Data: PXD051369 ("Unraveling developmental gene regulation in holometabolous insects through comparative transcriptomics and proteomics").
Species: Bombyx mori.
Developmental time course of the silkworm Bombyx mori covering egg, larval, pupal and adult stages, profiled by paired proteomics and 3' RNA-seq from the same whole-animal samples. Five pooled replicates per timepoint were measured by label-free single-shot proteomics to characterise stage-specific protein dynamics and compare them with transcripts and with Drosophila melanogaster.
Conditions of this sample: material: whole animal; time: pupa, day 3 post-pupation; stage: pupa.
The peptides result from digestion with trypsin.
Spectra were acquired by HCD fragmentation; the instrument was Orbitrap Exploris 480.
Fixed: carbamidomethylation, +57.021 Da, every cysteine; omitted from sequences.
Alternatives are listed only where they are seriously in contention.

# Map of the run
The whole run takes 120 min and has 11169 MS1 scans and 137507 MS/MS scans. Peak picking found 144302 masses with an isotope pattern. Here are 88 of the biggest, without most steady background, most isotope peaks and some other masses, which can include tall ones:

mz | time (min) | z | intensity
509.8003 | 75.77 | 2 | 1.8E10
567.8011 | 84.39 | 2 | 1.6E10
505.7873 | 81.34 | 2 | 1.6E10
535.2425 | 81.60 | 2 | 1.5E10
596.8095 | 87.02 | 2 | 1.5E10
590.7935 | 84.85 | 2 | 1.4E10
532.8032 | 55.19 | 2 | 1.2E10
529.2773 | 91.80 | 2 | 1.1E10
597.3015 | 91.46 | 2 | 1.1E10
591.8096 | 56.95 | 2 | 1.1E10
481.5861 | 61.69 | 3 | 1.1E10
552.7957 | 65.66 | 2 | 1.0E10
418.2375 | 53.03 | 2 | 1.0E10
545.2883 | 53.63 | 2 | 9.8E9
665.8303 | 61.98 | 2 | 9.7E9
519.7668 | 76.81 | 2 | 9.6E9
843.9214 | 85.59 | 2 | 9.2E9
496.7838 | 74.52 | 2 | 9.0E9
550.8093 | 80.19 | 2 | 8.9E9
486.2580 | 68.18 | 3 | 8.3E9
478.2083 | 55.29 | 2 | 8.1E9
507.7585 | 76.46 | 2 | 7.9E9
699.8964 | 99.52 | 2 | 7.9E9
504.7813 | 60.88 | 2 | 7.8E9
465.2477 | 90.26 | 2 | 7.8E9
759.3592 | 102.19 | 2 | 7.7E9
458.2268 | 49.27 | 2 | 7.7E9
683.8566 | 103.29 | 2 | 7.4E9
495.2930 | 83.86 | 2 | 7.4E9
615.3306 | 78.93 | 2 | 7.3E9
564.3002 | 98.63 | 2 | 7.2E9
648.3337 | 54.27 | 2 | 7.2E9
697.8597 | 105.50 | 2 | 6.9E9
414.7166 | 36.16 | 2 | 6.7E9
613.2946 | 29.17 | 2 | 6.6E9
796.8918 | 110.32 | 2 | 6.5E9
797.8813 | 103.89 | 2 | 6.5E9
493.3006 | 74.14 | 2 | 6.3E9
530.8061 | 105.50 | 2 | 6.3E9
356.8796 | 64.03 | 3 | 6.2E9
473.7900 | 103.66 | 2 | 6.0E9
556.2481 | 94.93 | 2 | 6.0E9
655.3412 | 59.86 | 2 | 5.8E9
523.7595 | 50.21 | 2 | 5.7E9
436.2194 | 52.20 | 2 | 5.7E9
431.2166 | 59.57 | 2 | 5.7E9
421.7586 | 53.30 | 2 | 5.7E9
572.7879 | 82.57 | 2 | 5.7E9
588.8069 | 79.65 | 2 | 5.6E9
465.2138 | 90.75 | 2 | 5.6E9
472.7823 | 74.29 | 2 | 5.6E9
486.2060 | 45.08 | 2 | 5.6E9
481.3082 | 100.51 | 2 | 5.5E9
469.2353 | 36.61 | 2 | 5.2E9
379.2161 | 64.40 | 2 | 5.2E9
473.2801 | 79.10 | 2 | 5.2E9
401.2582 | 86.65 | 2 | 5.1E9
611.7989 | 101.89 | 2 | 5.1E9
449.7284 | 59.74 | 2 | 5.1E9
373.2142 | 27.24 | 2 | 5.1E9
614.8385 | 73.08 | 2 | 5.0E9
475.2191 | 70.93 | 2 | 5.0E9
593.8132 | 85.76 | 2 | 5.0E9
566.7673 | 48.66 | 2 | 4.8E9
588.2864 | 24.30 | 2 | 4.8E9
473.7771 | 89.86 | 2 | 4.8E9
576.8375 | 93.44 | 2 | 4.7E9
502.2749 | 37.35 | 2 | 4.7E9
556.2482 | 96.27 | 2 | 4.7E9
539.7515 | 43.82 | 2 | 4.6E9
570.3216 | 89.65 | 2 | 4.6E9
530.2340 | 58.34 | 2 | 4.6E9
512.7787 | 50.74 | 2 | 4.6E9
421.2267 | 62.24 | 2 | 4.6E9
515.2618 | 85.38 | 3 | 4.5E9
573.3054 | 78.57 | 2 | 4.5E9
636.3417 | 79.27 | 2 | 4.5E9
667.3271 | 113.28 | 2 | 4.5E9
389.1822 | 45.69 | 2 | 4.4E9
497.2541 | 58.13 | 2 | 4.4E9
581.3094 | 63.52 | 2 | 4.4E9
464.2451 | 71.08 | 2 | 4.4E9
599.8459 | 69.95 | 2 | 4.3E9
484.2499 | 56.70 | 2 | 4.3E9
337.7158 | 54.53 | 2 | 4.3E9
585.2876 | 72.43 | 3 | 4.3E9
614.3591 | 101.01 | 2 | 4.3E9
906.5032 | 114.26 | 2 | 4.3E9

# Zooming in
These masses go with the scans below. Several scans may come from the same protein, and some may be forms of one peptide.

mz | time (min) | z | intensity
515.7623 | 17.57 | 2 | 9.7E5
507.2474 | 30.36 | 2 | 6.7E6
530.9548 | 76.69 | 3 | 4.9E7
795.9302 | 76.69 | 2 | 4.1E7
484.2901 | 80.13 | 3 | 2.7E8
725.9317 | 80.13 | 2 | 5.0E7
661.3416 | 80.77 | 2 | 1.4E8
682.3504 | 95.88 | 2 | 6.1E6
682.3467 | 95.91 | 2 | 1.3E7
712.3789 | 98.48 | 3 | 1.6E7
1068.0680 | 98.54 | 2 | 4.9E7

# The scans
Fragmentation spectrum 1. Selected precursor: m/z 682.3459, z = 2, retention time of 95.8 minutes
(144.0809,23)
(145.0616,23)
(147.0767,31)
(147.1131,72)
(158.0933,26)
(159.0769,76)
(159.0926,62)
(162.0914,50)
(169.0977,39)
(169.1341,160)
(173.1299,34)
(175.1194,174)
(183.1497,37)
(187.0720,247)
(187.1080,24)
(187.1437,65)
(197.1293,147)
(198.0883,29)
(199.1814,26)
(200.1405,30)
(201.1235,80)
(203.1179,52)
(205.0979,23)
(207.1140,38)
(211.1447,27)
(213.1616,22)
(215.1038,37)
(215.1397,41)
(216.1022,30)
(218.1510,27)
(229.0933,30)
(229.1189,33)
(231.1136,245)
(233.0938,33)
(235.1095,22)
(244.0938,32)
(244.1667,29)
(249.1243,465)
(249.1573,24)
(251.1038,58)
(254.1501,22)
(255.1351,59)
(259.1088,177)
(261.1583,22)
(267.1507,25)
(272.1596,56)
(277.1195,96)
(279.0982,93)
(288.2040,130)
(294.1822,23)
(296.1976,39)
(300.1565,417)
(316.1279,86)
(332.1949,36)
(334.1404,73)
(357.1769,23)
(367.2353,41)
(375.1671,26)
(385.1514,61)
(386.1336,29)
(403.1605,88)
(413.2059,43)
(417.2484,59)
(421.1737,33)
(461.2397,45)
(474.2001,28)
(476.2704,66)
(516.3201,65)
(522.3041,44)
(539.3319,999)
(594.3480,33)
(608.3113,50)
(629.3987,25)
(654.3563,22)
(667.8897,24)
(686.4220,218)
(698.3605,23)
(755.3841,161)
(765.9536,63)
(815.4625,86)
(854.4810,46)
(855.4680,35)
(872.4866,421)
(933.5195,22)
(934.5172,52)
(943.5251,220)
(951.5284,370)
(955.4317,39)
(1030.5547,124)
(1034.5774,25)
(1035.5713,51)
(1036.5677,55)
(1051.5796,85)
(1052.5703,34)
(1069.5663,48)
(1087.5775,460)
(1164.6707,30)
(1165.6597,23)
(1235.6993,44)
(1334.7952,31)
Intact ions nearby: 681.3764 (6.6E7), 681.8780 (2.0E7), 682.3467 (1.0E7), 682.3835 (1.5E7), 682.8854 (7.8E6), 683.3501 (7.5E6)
Ions assigned:
y1 +R	175.1194
y2 +L	288.2040
y3 +E	417.2484
y4 +V	516.3201
y5 +L	629.3987
y6 +G	686.4220
y7 +E	815.4625
y8 +G	872.4866
y9 +A	943.5251
y10 +S	1030.5547
y11 +G	1087.5775
b2 +[Acetyl]-SF	277.1195
b3 +G	334.1404
b4 +S	421.1737
y1-NH3	158.0933
y8-H2O	854.4810
y8-NH3	855.4680
y11-H2O	1069.5663
b2-H2O	259.1088
b3-H2O	316.1279
b4-H2O	403.1605
b5-H2O	474.2001
a2	249.1243
GEG internal	244.0938
EGL internal	300.1565
GEGL internal	357.1769
Ranking:
1. [Acetyl]-SFGSAGEGLVELR, 75%

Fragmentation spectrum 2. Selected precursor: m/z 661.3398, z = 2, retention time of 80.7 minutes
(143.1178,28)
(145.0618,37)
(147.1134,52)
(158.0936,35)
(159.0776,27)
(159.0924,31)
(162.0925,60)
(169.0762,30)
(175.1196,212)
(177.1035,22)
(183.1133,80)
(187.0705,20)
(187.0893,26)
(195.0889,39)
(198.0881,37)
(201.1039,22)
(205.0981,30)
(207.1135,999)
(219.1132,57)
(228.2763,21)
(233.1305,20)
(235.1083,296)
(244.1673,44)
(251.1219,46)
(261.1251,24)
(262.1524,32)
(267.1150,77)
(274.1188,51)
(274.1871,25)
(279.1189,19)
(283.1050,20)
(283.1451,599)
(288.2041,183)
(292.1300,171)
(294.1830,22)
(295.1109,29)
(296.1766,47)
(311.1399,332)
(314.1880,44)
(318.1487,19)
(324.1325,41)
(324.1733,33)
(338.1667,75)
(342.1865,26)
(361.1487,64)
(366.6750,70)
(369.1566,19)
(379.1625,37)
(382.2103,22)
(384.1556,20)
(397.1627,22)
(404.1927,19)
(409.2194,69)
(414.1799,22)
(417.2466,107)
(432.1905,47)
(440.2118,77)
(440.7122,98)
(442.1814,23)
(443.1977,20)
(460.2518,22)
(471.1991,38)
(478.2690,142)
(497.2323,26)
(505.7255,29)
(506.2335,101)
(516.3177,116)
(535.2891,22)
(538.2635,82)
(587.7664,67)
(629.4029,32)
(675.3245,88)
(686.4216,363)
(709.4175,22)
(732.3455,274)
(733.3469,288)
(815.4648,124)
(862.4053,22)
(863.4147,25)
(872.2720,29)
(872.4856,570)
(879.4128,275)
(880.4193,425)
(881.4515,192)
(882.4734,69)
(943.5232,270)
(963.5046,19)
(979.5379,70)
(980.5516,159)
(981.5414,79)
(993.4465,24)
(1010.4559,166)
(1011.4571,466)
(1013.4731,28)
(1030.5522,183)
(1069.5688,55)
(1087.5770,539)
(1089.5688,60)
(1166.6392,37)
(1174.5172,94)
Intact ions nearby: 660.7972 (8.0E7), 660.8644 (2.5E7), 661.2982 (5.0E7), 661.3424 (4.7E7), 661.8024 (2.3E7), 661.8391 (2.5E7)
Ions assigned:
y1 +R	175.1196
y2 +L	288.2041
y3 +E	417.2466
y4 +V	516.3177
y5 +L	629.4029
y6 +G	686.4216
y7 +E	815.4648
y8 +G	872.4856
y9 +A	943.5232
y10 +S	1030.5522
y11 +G	1087.5770
b2 +SF	235.1083
b3 +G	292.1300
b4 +S	379.1625
y1-NH3	158.0936
y11-H2O	1069.5688
y11-H2O^2	535.2891
b3-H2O	274.1188
b4-H2O	361.1487
b5-H2O	432.1905
a2	207.1135
GS internal	145.0618
SA internal	159.0776
FG-CO internal	177.1035
GE internal	187.0705
FG internal	205.0981
Ranking:
1. SFGSAGEGLVELR, 99%

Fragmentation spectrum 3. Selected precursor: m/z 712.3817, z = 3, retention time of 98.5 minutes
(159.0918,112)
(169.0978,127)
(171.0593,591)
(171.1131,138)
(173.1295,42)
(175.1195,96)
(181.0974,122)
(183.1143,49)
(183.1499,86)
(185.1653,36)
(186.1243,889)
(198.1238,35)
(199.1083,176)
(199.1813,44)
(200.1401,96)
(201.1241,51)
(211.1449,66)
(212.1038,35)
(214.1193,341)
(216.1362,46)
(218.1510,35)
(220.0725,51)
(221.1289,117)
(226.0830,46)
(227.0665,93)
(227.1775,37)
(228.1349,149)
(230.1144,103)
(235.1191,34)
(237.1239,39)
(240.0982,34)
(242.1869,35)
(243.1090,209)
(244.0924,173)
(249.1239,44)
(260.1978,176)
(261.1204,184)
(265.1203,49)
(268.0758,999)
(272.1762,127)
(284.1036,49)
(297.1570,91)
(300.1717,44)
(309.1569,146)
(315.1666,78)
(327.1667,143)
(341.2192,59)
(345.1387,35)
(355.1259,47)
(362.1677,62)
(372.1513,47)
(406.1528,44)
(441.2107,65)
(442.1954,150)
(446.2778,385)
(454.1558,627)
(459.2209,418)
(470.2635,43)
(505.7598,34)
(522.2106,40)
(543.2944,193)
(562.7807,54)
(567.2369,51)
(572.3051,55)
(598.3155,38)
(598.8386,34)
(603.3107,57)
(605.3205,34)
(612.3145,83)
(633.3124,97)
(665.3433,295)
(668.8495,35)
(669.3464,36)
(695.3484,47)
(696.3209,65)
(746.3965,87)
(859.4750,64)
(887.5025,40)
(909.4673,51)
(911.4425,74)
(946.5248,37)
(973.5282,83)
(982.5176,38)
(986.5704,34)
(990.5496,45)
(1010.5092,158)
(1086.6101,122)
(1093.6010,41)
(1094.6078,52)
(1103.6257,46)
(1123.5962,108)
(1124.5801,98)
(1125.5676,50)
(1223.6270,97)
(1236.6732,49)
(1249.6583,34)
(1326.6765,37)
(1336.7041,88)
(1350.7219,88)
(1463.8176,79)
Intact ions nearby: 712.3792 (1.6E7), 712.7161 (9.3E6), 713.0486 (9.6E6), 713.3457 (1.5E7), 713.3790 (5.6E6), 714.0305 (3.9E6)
Ions assigned:
y2 +QN	261.1204
y3 +T	362.1677
y4 +P	459.2209
y5 +L	572.3051
b2 +NV	214.1193
b3 +T	315.1666
b9	1010.5092
b9^2	505.7598
b10^2 +N	562.7807
b11 +V	1223.6270
b11^2	612.3145
b12 +L	1336.7041
b12^2	668.8495
y2-H2O	243.1090
y2-NH3	244.0924
y3-NH3	345.1387
y4-H2O	441.2107
y4-NH3	442.1954
y11-NH3	1236.6732
b3-H2O	297.1570
b11-H2O^2	603.3107
a2	186.1243
a9	982.5176
PTQ-H2O internal	309.1569
PTQ internal	327.1667
LLN internal	341.2192
PHGQNV internal	633.3124
b12^2 isotope	669.3464
Ranking:
1. NVTYLPHGQNVLLNLPTQN, 99%

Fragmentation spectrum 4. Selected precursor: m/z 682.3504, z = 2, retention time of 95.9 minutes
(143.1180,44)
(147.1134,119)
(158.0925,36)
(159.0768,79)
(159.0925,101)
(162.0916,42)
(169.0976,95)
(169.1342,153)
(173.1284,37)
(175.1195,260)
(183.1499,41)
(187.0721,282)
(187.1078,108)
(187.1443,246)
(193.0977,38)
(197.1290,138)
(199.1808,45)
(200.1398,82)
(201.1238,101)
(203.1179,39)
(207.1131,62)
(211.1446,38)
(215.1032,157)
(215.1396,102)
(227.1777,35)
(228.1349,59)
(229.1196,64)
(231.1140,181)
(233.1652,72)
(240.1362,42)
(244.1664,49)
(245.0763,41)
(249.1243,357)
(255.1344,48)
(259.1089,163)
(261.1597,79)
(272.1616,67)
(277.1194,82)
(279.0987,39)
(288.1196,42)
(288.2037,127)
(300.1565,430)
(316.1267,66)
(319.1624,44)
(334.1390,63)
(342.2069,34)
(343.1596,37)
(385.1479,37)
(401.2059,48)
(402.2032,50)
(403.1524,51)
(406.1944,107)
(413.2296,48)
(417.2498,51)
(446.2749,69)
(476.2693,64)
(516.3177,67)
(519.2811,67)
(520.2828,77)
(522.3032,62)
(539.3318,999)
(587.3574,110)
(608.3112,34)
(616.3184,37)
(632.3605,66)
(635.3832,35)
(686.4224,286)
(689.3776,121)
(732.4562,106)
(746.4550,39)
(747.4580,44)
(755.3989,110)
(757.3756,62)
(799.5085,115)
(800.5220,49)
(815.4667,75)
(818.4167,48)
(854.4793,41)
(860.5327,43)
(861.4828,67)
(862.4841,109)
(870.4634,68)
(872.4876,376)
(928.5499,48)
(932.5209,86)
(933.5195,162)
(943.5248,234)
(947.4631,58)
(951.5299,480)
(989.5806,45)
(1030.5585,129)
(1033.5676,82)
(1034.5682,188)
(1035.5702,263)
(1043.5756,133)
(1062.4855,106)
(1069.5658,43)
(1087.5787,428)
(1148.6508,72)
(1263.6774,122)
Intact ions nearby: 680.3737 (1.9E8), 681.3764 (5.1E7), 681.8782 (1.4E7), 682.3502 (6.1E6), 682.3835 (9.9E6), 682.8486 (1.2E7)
Against scan 2, this peptide measures about 42.02 Da heavier. Shared peaks include scan 2's y3, y4, y6, y7, y8, y9, y10 and y11.
Ions assigned:
y1 +R	175.1195
y2 +L	288.2037
y3 +E	417.2498
y4 +V	516.3177
y6 +GL	686.4224
y7 +E	815.4667
y8 +G	872.4876
y9 +A	943.5248
y10 +S	1030.5585
y11 +G	1087.5787
b2 +[Acetyl]-SF	277.1194
b3 +G	334.1390
y1-NH3	158.0925
y8-H2O	854.4793
y11-H2O	1069.5658
b2-H2O	259.1089
b3-H2O	316.1267
a2	249.1243
EGL internal	300.1565
Ranking:
1. [Acetyl]-SFGSAGEGLVELR, 70%

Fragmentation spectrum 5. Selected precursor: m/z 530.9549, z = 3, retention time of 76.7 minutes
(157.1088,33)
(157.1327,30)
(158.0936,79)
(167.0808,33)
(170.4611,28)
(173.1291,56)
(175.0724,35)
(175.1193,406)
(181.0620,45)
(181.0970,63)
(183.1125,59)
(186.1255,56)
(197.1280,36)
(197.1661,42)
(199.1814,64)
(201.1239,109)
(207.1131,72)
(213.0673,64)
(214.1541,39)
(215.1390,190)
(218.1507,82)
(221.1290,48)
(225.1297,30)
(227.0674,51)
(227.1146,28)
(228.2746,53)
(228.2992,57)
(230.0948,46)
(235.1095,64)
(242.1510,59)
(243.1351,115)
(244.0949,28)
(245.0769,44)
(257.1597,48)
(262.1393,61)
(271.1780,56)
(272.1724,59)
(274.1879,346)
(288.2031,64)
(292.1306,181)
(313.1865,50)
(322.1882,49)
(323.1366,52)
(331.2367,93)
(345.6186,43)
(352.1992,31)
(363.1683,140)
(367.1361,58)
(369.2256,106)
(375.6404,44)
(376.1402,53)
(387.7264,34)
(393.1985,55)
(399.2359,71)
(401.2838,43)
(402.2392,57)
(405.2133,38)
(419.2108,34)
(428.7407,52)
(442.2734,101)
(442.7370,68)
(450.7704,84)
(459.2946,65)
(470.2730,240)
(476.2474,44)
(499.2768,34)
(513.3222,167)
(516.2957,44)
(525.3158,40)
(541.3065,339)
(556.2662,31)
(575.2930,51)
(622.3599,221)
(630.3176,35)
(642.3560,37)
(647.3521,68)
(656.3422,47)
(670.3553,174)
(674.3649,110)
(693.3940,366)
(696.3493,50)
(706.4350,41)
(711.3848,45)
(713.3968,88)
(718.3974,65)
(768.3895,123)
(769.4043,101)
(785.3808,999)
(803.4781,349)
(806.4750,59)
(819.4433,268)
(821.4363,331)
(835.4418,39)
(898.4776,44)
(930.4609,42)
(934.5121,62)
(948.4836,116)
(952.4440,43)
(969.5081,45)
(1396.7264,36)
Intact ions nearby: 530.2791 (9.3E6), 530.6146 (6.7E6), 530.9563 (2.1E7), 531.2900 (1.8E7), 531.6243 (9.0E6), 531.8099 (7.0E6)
Ions assigned:
y2 +AK	218.1507
y3 +L	331.2367
y4 +Q	459.2946
y5 +Y	622.3599
y6 +A	693.3940
y7 +I	806.4750
b3 +RIE	399.2359
b4 +A	470.2730
b5 +A	541.3065
b6 +E	670.3553
b7 +D	785.3808
b7^2	393.1985
b8 +I	898.4776
b9 +A	969.5081
y2-NH3	201.1239
y4-NH3	442.2734
b9-H2O^2	476.2474
a6	642.3560
QLA internal	313.1865
AYQ internal	363.1683
YQL internal	405.2133
Ranking:
1. RIEAAEDIAYQLAK, 99%
Likely co-fragmented peptide: SRPALADGFGTFPPR, 3+, precursor 530.28. Ions: y1 175.1193, y2 272.1724, y3 369.2256, y4 516.2957, b5 525.3158, y6 674.3649, b7 711.3848, y7 821.4363

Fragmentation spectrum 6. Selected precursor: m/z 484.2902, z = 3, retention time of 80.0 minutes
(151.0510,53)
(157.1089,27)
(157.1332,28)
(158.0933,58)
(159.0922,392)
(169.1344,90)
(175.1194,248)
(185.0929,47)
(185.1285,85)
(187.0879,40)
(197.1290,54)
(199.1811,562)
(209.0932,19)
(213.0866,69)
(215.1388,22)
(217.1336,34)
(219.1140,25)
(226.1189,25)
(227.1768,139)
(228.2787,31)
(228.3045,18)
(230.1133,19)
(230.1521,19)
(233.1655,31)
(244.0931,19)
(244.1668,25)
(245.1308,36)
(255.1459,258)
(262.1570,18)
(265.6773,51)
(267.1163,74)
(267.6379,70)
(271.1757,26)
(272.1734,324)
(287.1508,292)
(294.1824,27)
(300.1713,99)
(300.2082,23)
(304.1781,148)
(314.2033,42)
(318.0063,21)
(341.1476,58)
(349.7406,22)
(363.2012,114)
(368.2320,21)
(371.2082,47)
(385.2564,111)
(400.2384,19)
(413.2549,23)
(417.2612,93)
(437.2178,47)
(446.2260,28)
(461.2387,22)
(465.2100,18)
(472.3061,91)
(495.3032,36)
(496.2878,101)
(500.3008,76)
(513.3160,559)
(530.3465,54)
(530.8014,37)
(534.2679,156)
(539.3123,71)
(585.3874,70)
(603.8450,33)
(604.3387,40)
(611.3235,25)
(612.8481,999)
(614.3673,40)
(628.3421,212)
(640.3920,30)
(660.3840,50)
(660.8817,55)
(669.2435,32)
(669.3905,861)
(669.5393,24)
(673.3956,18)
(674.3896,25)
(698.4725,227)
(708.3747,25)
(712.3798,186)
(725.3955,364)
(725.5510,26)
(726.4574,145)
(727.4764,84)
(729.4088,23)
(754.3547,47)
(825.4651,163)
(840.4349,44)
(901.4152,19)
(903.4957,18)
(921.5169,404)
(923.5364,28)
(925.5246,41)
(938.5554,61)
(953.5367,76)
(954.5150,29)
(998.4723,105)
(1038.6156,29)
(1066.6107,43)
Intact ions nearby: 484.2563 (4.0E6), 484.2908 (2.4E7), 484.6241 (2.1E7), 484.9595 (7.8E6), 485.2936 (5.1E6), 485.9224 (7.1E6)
Ions assigned:
y1 +R	175.1194
y2 +P	272.1734
y3 +L	385.2564
y4 +Q	513.3160
y5 +D	628.3421
y6 +P	725.3955
y6^2	363.2012
y8 +PV	921.5169
y9^2 +R	539.3123
y10^2 +F	612.8481
y11^2 +L	669.3905
b2 +IL	227.1768
b4 +FR	530.3465
b4^2	265.6773
b5^2 +P	314.2033
b8 +VPD	938.5554
b9 +Q	1066.6107
y1-H2O	157.1089
y1-NH3	158.0933
y2-NH3	255.1459
y3-NH3	368.2320
y4-H2O	495.3032
y4-NH3	496.2878
y6-NH3	708.3747
y9-NH3^2	530.8014
y10-H2O^2	603.8450
y10-NH3^2	604.3387
y11-H2O^2	660.3840
y11-NH3^2	660.8817
a2	199.1811
a9	1038.6156
PV-CO internal	169.1344
PD-CO internal	185.0929
PV internal	197.1290
PD internal	213.0866
DQ internal	244.0931
PVP internal	294.1824
FR internal	304.1781
PDQ internal	341.1476
LFR internal	417.2612
FRPV internal	500.3008
Ranking:
1. ILFRPVPDQLPR, 99%

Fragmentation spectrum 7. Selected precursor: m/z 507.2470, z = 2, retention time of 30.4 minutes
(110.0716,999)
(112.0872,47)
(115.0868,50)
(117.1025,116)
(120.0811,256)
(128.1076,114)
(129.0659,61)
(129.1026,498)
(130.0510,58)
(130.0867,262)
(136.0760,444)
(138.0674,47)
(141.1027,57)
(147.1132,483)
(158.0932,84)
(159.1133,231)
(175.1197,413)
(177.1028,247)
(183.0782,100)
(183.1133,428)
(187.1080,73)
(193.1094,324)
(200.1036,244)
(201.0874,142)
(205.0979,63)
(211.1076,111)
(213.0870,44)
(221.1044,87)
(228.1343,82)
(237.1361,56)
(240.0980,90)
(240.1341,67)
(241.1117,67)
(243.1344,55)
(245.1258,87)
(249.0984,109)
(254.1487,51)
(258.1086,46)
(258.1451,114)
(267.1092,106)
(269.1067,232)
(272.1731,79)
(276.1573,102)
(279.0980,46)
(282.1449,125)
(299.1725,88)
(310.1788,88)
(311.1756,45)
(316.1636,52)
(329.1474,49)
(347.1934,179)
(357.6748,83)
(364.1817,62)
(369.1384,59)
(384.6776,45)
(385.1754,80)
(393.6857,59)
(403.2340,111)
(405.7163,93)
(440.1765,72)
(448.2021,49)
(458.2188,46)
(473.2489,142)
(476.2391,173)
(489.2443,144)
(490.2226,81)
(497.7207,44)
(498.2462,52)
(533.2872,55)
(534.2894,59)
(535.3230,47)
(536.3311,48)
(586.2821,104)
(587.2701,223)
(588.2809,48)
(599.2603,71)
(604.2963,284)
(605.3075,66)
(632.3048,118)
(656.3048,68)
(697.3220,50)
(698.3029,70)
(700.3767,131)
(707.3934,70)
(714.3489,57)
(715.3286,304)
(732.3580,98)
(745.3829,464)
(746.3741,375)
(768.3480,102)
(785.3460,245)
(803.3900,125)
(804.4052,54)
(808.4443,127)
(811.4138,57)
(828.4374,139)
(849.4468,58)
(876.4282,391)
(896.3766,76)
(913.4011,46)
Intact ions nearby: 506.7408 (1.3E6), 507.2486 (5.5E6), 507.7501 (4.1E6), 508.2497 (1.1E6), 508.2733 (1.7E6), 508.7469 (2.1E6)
Ions assigned:
y1 +K	147.1132
y2 +E	276.1573
y3 +A	347.1934
y4 +E	476.2391
y5 +Q	604.2963
y6 +Q	732.3580
y7 +A	803.3900
b2 +[Gln->pyro-Glu]-QV	211.1076
b3 +A	282.1449
y1-H2O	129.1026
y1-NH3	130.0867
y2-H2O	258.1451
y4-H2O	458.2188
y5-H2O	586.2821
y5-NH3	587.2701
y6-H2O	714.3489
y6-NH3	715.3286
y6-H2O^2	357.6748
y7-NH3^2	393.6857
a2	183.1133
a3	254.1487
parent-H2O^2	498.2462
VAQ internal	299.1725
QEA internal	329.1474
Ranking:
1. [Gln->pyro-Glu]-QVAQQEAEK, 99%

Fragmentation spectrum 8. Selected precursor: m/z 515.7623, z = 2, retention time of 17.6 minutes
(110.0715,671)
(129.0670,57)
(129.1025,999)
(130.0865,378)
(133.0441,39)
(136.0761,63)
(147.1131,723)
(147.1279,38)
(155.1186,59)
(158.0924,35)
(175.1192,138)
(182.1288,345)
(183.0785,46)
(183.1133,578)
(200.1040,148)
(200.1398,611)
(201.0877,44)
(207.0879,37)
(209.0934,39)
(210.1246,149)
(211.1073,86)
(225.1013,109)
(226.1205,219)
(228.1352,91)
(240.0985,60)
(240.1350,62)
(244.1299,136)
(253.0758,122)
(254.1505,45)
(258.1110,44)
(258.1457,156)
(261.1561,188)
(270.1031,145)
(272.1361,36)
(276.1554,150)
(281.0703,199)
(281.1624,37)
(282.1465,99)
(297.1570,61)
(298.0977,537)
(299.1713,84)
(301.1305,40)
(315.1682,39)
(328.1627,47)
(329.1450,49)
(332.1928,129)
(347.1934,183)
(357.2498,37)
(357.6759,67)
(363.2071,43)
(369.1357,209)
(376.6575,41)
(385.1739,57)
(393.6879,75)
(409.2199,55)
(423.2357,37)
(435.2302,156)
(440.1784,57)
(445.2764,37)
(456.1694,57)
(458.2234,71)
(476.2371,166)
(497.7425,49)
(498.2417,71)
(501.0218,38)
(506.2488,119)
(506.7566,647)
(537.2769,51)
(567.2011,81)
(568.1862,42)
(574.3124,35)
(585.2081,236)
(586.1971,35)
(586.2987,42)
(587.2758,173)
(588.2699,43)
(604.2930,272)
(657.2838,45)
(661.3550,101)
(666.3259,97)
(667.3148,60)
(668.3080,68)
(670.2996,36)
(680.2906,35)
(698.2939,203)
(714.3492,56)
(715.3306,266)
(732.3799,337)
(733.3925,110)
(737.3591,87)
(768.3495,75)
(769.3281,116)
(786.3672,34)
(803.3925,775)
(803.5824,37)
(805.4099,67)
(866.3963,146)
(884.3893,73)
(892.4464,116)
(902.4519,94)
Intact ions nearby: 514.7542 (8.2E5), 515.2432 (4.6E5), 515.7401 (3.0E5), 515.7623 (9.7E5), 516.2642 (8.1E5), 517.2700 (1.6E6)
Compared with scan 7, this peptide measures about 17.03 Da heavier. The peaks in common include that scan's y1, y2, y3, y4, y5 and y7. Moved by the same mass: that scan's b2 to 228.1352, b3 to 299.1713.
Ions assigned:
y1 +K	147.1131
y2 +E	276.1554
y3 +A	347.1934
y4 +E	476.2371
y5 +Q	604.2930
y7 +AQ	803.3925
y8 +V	902.4519
b2 +QV	228.1352
b3 +A	299.1713
y1-H2O	129.1025
y1-NH3	130.0865
y2-H2O	258.1457
y4-H2O	458.2234
y5-NH3	587.2758
y6-H2O	714.3492
y6-NH3	715.3306
y6-H2O^2	357.6759
y7-NH3	786.3672
y7-NH3^2	393.6879
b2-H2O	210.1246
b2-NH3	211.1073
b3-H2O	281.1624
b3-NH3	282.1465
b4-H2O	409.2199
b5-H2O	537.2769
b6-H2O	666.3259
b6-NH3	667.3148
b7-H2O	737.3591
b8-H2O	866.3963
a2	200.1398
parent-H2O^2	506.7566
EA-H2O internal	183.0785
AQ internal	200.1040
EA internal	201.0877
QE-H2O internal	240.0985
QE internal	258.1110
AQQ internal	328.1627
QEA internal	329.1450
Ranking:
1. QVAQQEAEK, 99%

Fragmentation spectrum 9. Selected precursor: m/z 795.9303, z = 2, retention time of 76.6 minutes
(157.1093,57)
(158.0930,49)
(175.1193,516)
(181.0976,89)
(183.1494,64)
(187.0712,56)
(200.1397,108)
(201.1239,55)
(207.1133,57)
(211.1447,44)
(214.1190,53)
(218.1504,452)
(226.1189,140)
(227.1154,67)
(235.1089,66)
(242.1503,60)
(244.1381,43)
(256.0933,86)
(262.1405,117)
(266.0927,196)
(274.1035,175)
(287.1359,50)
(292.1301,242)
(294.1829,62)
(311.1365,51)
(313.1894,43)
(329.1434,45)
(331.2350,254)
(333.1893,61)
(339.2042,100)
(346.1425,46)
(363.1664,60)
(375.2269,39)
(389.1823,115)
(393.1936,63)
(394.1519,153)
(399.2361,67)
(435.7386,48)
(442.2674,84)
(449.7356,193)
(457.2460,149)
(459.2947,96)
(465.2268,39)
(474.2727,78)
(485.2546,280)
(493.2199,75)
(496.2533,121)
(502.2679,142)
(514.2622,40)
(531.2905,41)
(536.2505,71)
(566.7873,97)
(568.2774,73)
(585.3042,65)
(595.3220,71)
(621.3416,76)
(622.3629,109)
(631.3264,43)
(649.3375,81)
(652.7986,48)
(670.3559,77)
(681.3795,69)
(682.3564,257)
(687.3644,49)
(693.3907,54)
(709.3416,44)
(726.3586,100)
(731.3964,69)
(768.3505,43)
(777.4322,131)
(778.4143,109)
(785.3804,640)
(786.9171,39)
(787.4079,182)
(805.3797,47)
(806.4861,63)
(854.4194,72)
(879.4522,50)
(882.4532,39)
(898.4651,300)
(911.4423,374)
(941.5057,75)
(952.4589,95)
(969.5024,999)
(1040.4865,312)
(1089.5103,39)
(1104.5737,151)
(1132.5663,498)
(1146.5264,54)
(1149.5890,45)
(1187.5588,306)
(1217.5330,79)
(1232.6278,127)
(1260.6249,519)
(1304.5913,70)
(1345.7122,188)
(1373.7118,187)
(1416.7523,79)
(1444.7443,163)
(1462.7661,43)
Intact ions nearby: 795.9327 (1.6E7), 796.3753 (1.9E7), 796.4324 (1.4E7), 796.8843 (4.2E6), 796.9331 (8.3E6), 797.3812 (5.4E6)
Same neutral mass as scan 5, in a different charge state and at about the same time. Shared peaks include scan 5's b8, b9, y2, y3, y4, y5, y6 and y7.
Ions assigned:
y2 +AK	218.1504
y3 +L	331.2350
y4 +Q	459.2947
y5 +Y	622.3629
y6 +A	693.3907
y7 +I	806.4861
b3 +RIE	399.2361
b6 +AAE	670.3559
b7 +D	785.3804
b7^2	393.1936
b8 +I	898.4651
b8^2	449.7356
b9 +A	969.5024
b9^2	485.2546
b10 +Y	1132.5663
b10^2	566.7873
b11 +Q	1260.6249
b12 +L	1373.7118
b12^2	687.3644
b13 +A	1444.7443
y2-H2O	200.1397
y2-NH3	201.1239
y4-NH3	442.2674
y13-H2O	1416.7523
b7-NH3	768.3505
a9	941.5057
a10	1104.5737
a11	1232.6278
a12	1345.7122
parent-H2O^2	786.9171
AY-CO internal	207.1133
AY internal	235.1089
QL internal	242.1503
YQ internal	292.1301
QLA internal	313.1894
AYQ internal	363.1664
Ranking:
1. RIEAAEDIAYQLAK, 99%
Likely co-fragmented peptide: SSLGTGHFWEDIDK, 2+, precursor 796.38. Ions: y2 262.1405, y3 375.2269, y6 805.3797, y8 1089.5103, y9 1146.5264, b11 1217.5330, y11 1304.5913

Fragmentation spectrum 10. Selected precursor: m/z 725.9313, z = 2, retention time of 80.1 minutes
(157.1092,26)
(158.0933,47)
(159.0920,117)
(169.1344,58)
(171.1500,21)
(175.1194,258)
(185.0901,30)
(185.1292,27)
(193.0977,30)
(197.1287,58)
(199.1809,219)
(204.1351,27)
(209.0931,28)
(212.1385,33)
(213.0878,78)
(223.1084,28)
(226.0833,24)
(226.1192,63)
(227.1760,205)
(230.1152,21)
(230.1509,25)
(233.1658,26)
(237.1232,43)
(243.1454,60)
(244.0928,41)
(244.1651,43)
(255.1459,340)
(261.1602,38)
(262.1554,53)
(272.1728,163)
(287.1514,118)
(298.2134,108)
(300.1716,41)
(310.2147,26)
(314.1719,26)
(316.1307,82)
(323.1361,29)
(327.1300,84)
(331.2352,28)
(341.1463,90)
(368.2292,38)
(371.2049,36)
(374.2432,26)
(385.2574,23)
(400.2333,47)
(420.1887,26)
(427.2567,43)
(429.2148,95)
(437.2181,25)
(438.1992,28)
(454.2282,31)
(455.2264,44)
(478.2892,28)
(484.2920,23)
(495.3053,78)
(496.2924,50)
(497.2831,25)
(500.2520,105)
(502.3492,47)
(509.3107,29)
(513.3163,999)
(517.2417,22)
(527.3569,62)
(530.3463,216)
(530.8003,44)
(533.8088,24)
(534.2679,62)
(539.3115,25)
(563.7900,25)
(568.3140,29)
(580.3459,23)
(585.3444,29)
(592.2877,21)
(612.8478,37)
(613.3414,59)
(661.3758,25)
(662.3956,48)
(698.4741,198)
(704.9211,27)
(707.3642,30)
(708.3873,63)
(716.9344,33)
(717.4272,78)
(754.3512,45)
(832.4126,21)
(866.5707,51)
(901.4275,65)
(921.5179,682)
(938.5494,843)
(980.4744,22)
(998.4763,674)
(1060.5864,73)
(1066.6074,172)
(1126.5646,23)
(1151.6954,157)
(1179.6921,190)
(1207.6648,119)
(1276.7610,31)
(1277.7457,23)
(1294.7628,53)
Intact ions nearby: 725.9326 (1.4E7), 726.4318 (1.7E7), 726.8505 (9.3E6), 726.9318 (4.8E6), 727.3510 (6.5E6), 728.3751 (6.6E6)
The same neutral mass as scan 6, in a different charge state and at about the same time. Shared peaks include that scan's b9, y1, y2, y3, y4, y8, y9^2 and y10^2.
Ions assigned:
y1 +R	175.1194
y2 +P	272.1728
y3 +L	385.2574
y4 +Q	513.3163
y8	921.5179
y9^2 +R	539.3115
y10^2 +F	612.8478
b2 +IL	227.1760
b3 +F	374.2432
b4 +R	530.3463
b8	938.5494
b9 +Q	1066.6074
b9^2	533.8088
b10 +L	1179.6921
y1-H2O	157.1092
y1-NH3	158.0933
y2-NH3	255.1459
y3-NH3	368.2292
y4-H2O	495.3053
y4-NH3	496.2924
y9-NH3	1060.5864
y9-NH3^2	530.8003
y10-NH3	1207.6648
a2	199.1809
a4	502.3492
a10	1151.6954
PV-CO internal	169.1344
PV internal	197.1287
PD internal	213.0878
LF-CO internal	233.1658
DQ internal	244.0928
LF internal	261.1602
PDQ internal	341.1463
PDQL internal	454.2282
Ranking:
1. ILFRPVPDQLPR, 99%

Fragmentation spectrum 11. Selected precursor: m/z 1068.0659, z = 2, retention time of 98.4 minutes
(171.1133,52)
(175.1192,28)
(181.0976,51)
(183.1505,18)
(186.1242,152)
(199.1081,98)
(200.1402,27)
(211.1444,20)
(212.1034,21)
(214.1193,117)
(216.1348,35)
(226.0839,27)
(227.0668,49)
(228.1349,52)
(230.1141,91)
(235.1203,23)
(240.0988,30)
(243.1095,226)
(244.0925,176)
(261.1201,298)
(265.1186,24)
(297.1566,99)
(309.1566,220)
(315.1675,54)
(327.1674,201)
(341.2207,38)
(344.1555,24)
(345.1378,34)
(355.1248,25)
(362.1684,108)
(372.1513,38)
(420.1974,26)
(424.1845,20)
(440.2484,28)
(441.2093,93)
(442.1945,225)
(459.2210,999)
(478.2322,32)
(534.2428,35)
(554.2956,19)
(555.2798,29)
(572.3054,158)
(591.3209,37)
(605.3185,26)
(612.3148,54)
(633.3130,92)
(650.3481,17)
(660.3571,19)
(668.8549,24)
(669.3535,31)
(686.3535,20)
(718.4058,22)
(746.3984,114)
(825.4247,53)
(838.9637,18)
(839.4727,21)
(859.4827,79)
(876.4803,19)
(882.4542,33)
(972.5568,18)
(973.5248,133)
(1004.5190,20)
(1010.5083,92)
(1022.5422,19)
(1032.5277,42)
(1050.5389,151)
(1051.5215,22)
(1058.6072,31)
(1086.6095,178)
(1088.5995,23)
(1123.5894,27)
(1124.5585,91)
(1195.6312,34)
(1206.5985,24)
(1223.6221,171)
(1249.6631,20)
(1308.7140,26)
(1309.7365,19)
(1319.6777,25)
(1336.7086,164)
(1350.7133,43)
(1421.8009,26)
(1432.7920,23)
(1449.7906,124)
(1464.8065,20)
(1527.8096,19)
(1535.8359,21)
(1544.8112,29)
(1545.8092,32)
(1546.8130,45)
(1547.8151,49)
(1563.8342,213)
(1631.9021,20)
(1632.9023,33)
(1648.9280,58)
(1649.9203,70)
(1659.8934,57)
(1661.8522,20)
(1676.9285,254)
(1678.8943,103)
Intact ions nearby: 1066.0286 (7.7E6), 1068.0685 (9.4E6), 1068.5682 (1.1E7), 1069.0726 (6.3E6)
The same neutral mass as scan 3, at another charge and at about the same time. The peaks in common include that scan's b11, b11^2, b12, b12^2, y2, y3, y4 and y5.
Ions assigned:
y2 +QN	261.1201
y3 +T	362.1684
y4 +P	459.2210
y5 +L	572.3054
y6 +N	686.3535
y14	1544.8112
b2 +NV	214.1193
b3 +T	315.1675
b4 +Y	478.2322
b5 +L	591.3209
b7 +PH	825.4247
b8 +G	882.4542
b9 +Q	1010.5083
b10 +N	1124.5585
b11 +V	1223.6221
b11^2	612.3148
b12 +L	1336.7086
b12^2	668.8549
b13 +L	1449.7906
b14 +N	1563.8342
b15 +L	1676.9285
b15^2	838.9637
y2-H2O	243.1095
y2-NH3	244.0925
y3-H2O	344.1555
y3-NH3	345.1378
y4-H2O	441.2093
y4-NH3	442.1945
y5-H2O	554.2956
y5-NH3	555.2798
y14-NH3	1527.8096
b3-H2O	297.1566
b11-NH3	1206.5985
b12-NH3	1319.6777
b14-H2O	1545.8092
b14-NH3	1546.8130
b15-NH3	1659.8934
a2	186.1242
a11	1195.6312
a12	1308.7140
a13	1421.8009
a14	1535.8359
a15	1648.9280
PT-CO internal	171.1133
PT-H2O internal	181.0976
LP-CO internal	183.1505
PT internal	199.1081
LN-CO internal	200.1402
LP internal	211.1444
TQ-H2O internal	212.1034
LN internal	228.1349
TQ internal	230.1141
PH internal	235.1203
TY internal	265.1186
PTQ-H2O internal	309.1566
PTQ internal	327.1674
LLN internal	341.2207
PHGQ internal	420.1974
PHGQN internal	534.2428
PHGQNV internal	633.3130
b12^2 isotope	669.3535
b15^2 isotope	839.4727
b14-NH3 isotope	1547.8151
a15 isotope	1649.9203
Ranking:
1. NVTYLPHGQNVLLNLPTQN, 99%

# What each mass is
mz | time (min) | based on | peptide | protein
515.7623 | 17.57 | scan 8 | QVAQQEAEK | Prohibitin (Q2F5J2)
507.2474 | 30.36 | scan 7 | [Gln->pyro-Glu]-QVAQQEAEK | Prohibitin (Q2F5J2)
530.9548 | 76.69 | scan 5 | RIEAAEDIAYQLAK | Prohibitin (Q2F5J2)
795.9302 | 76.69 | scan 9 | RIEAAEDIAYQLAK | Prohibitin (Q2F5J2)
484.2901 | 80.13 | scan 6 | ILFRPVPDQLPR | Prohibitin (Q2F5J2)
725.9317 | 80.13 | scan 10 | ILFRPVPDQLPR | Prohibitin (Q2F5J2)
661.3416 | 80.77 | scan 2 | SFGSAGEGLVELR | Prohibitin (Q2F5J2)
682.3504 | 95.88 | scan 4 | [Acetyl]-SFGSAGEGLVELR (uncertain) | Prohibitin (Q2F5J2), if the peptide is right
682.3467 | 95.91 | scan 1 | [Acetyl]-SFGSAGEGLVELR (uncertain) | Prohibitin (Q2F5J2), if the peptide is right
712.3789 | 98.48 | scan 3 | NVTYLPHGQNVLLNLPTQN | Prohibitin (Q2F5J2)
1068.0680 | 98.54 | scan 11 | NVTYLPHGQNVLLNLPTQN | Prohibitin (Q2F5J2)

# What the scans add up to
- Scans 2, 3, 5, 6, 7, 8, 9, 10 and 11: 5 peptides of Prohibitin (692987, Q2F5J2). These scans cover residues 94-105, 187-195, 227-253 and 256-274 of its 274 residues. Scans 1 and 4 may belong here too.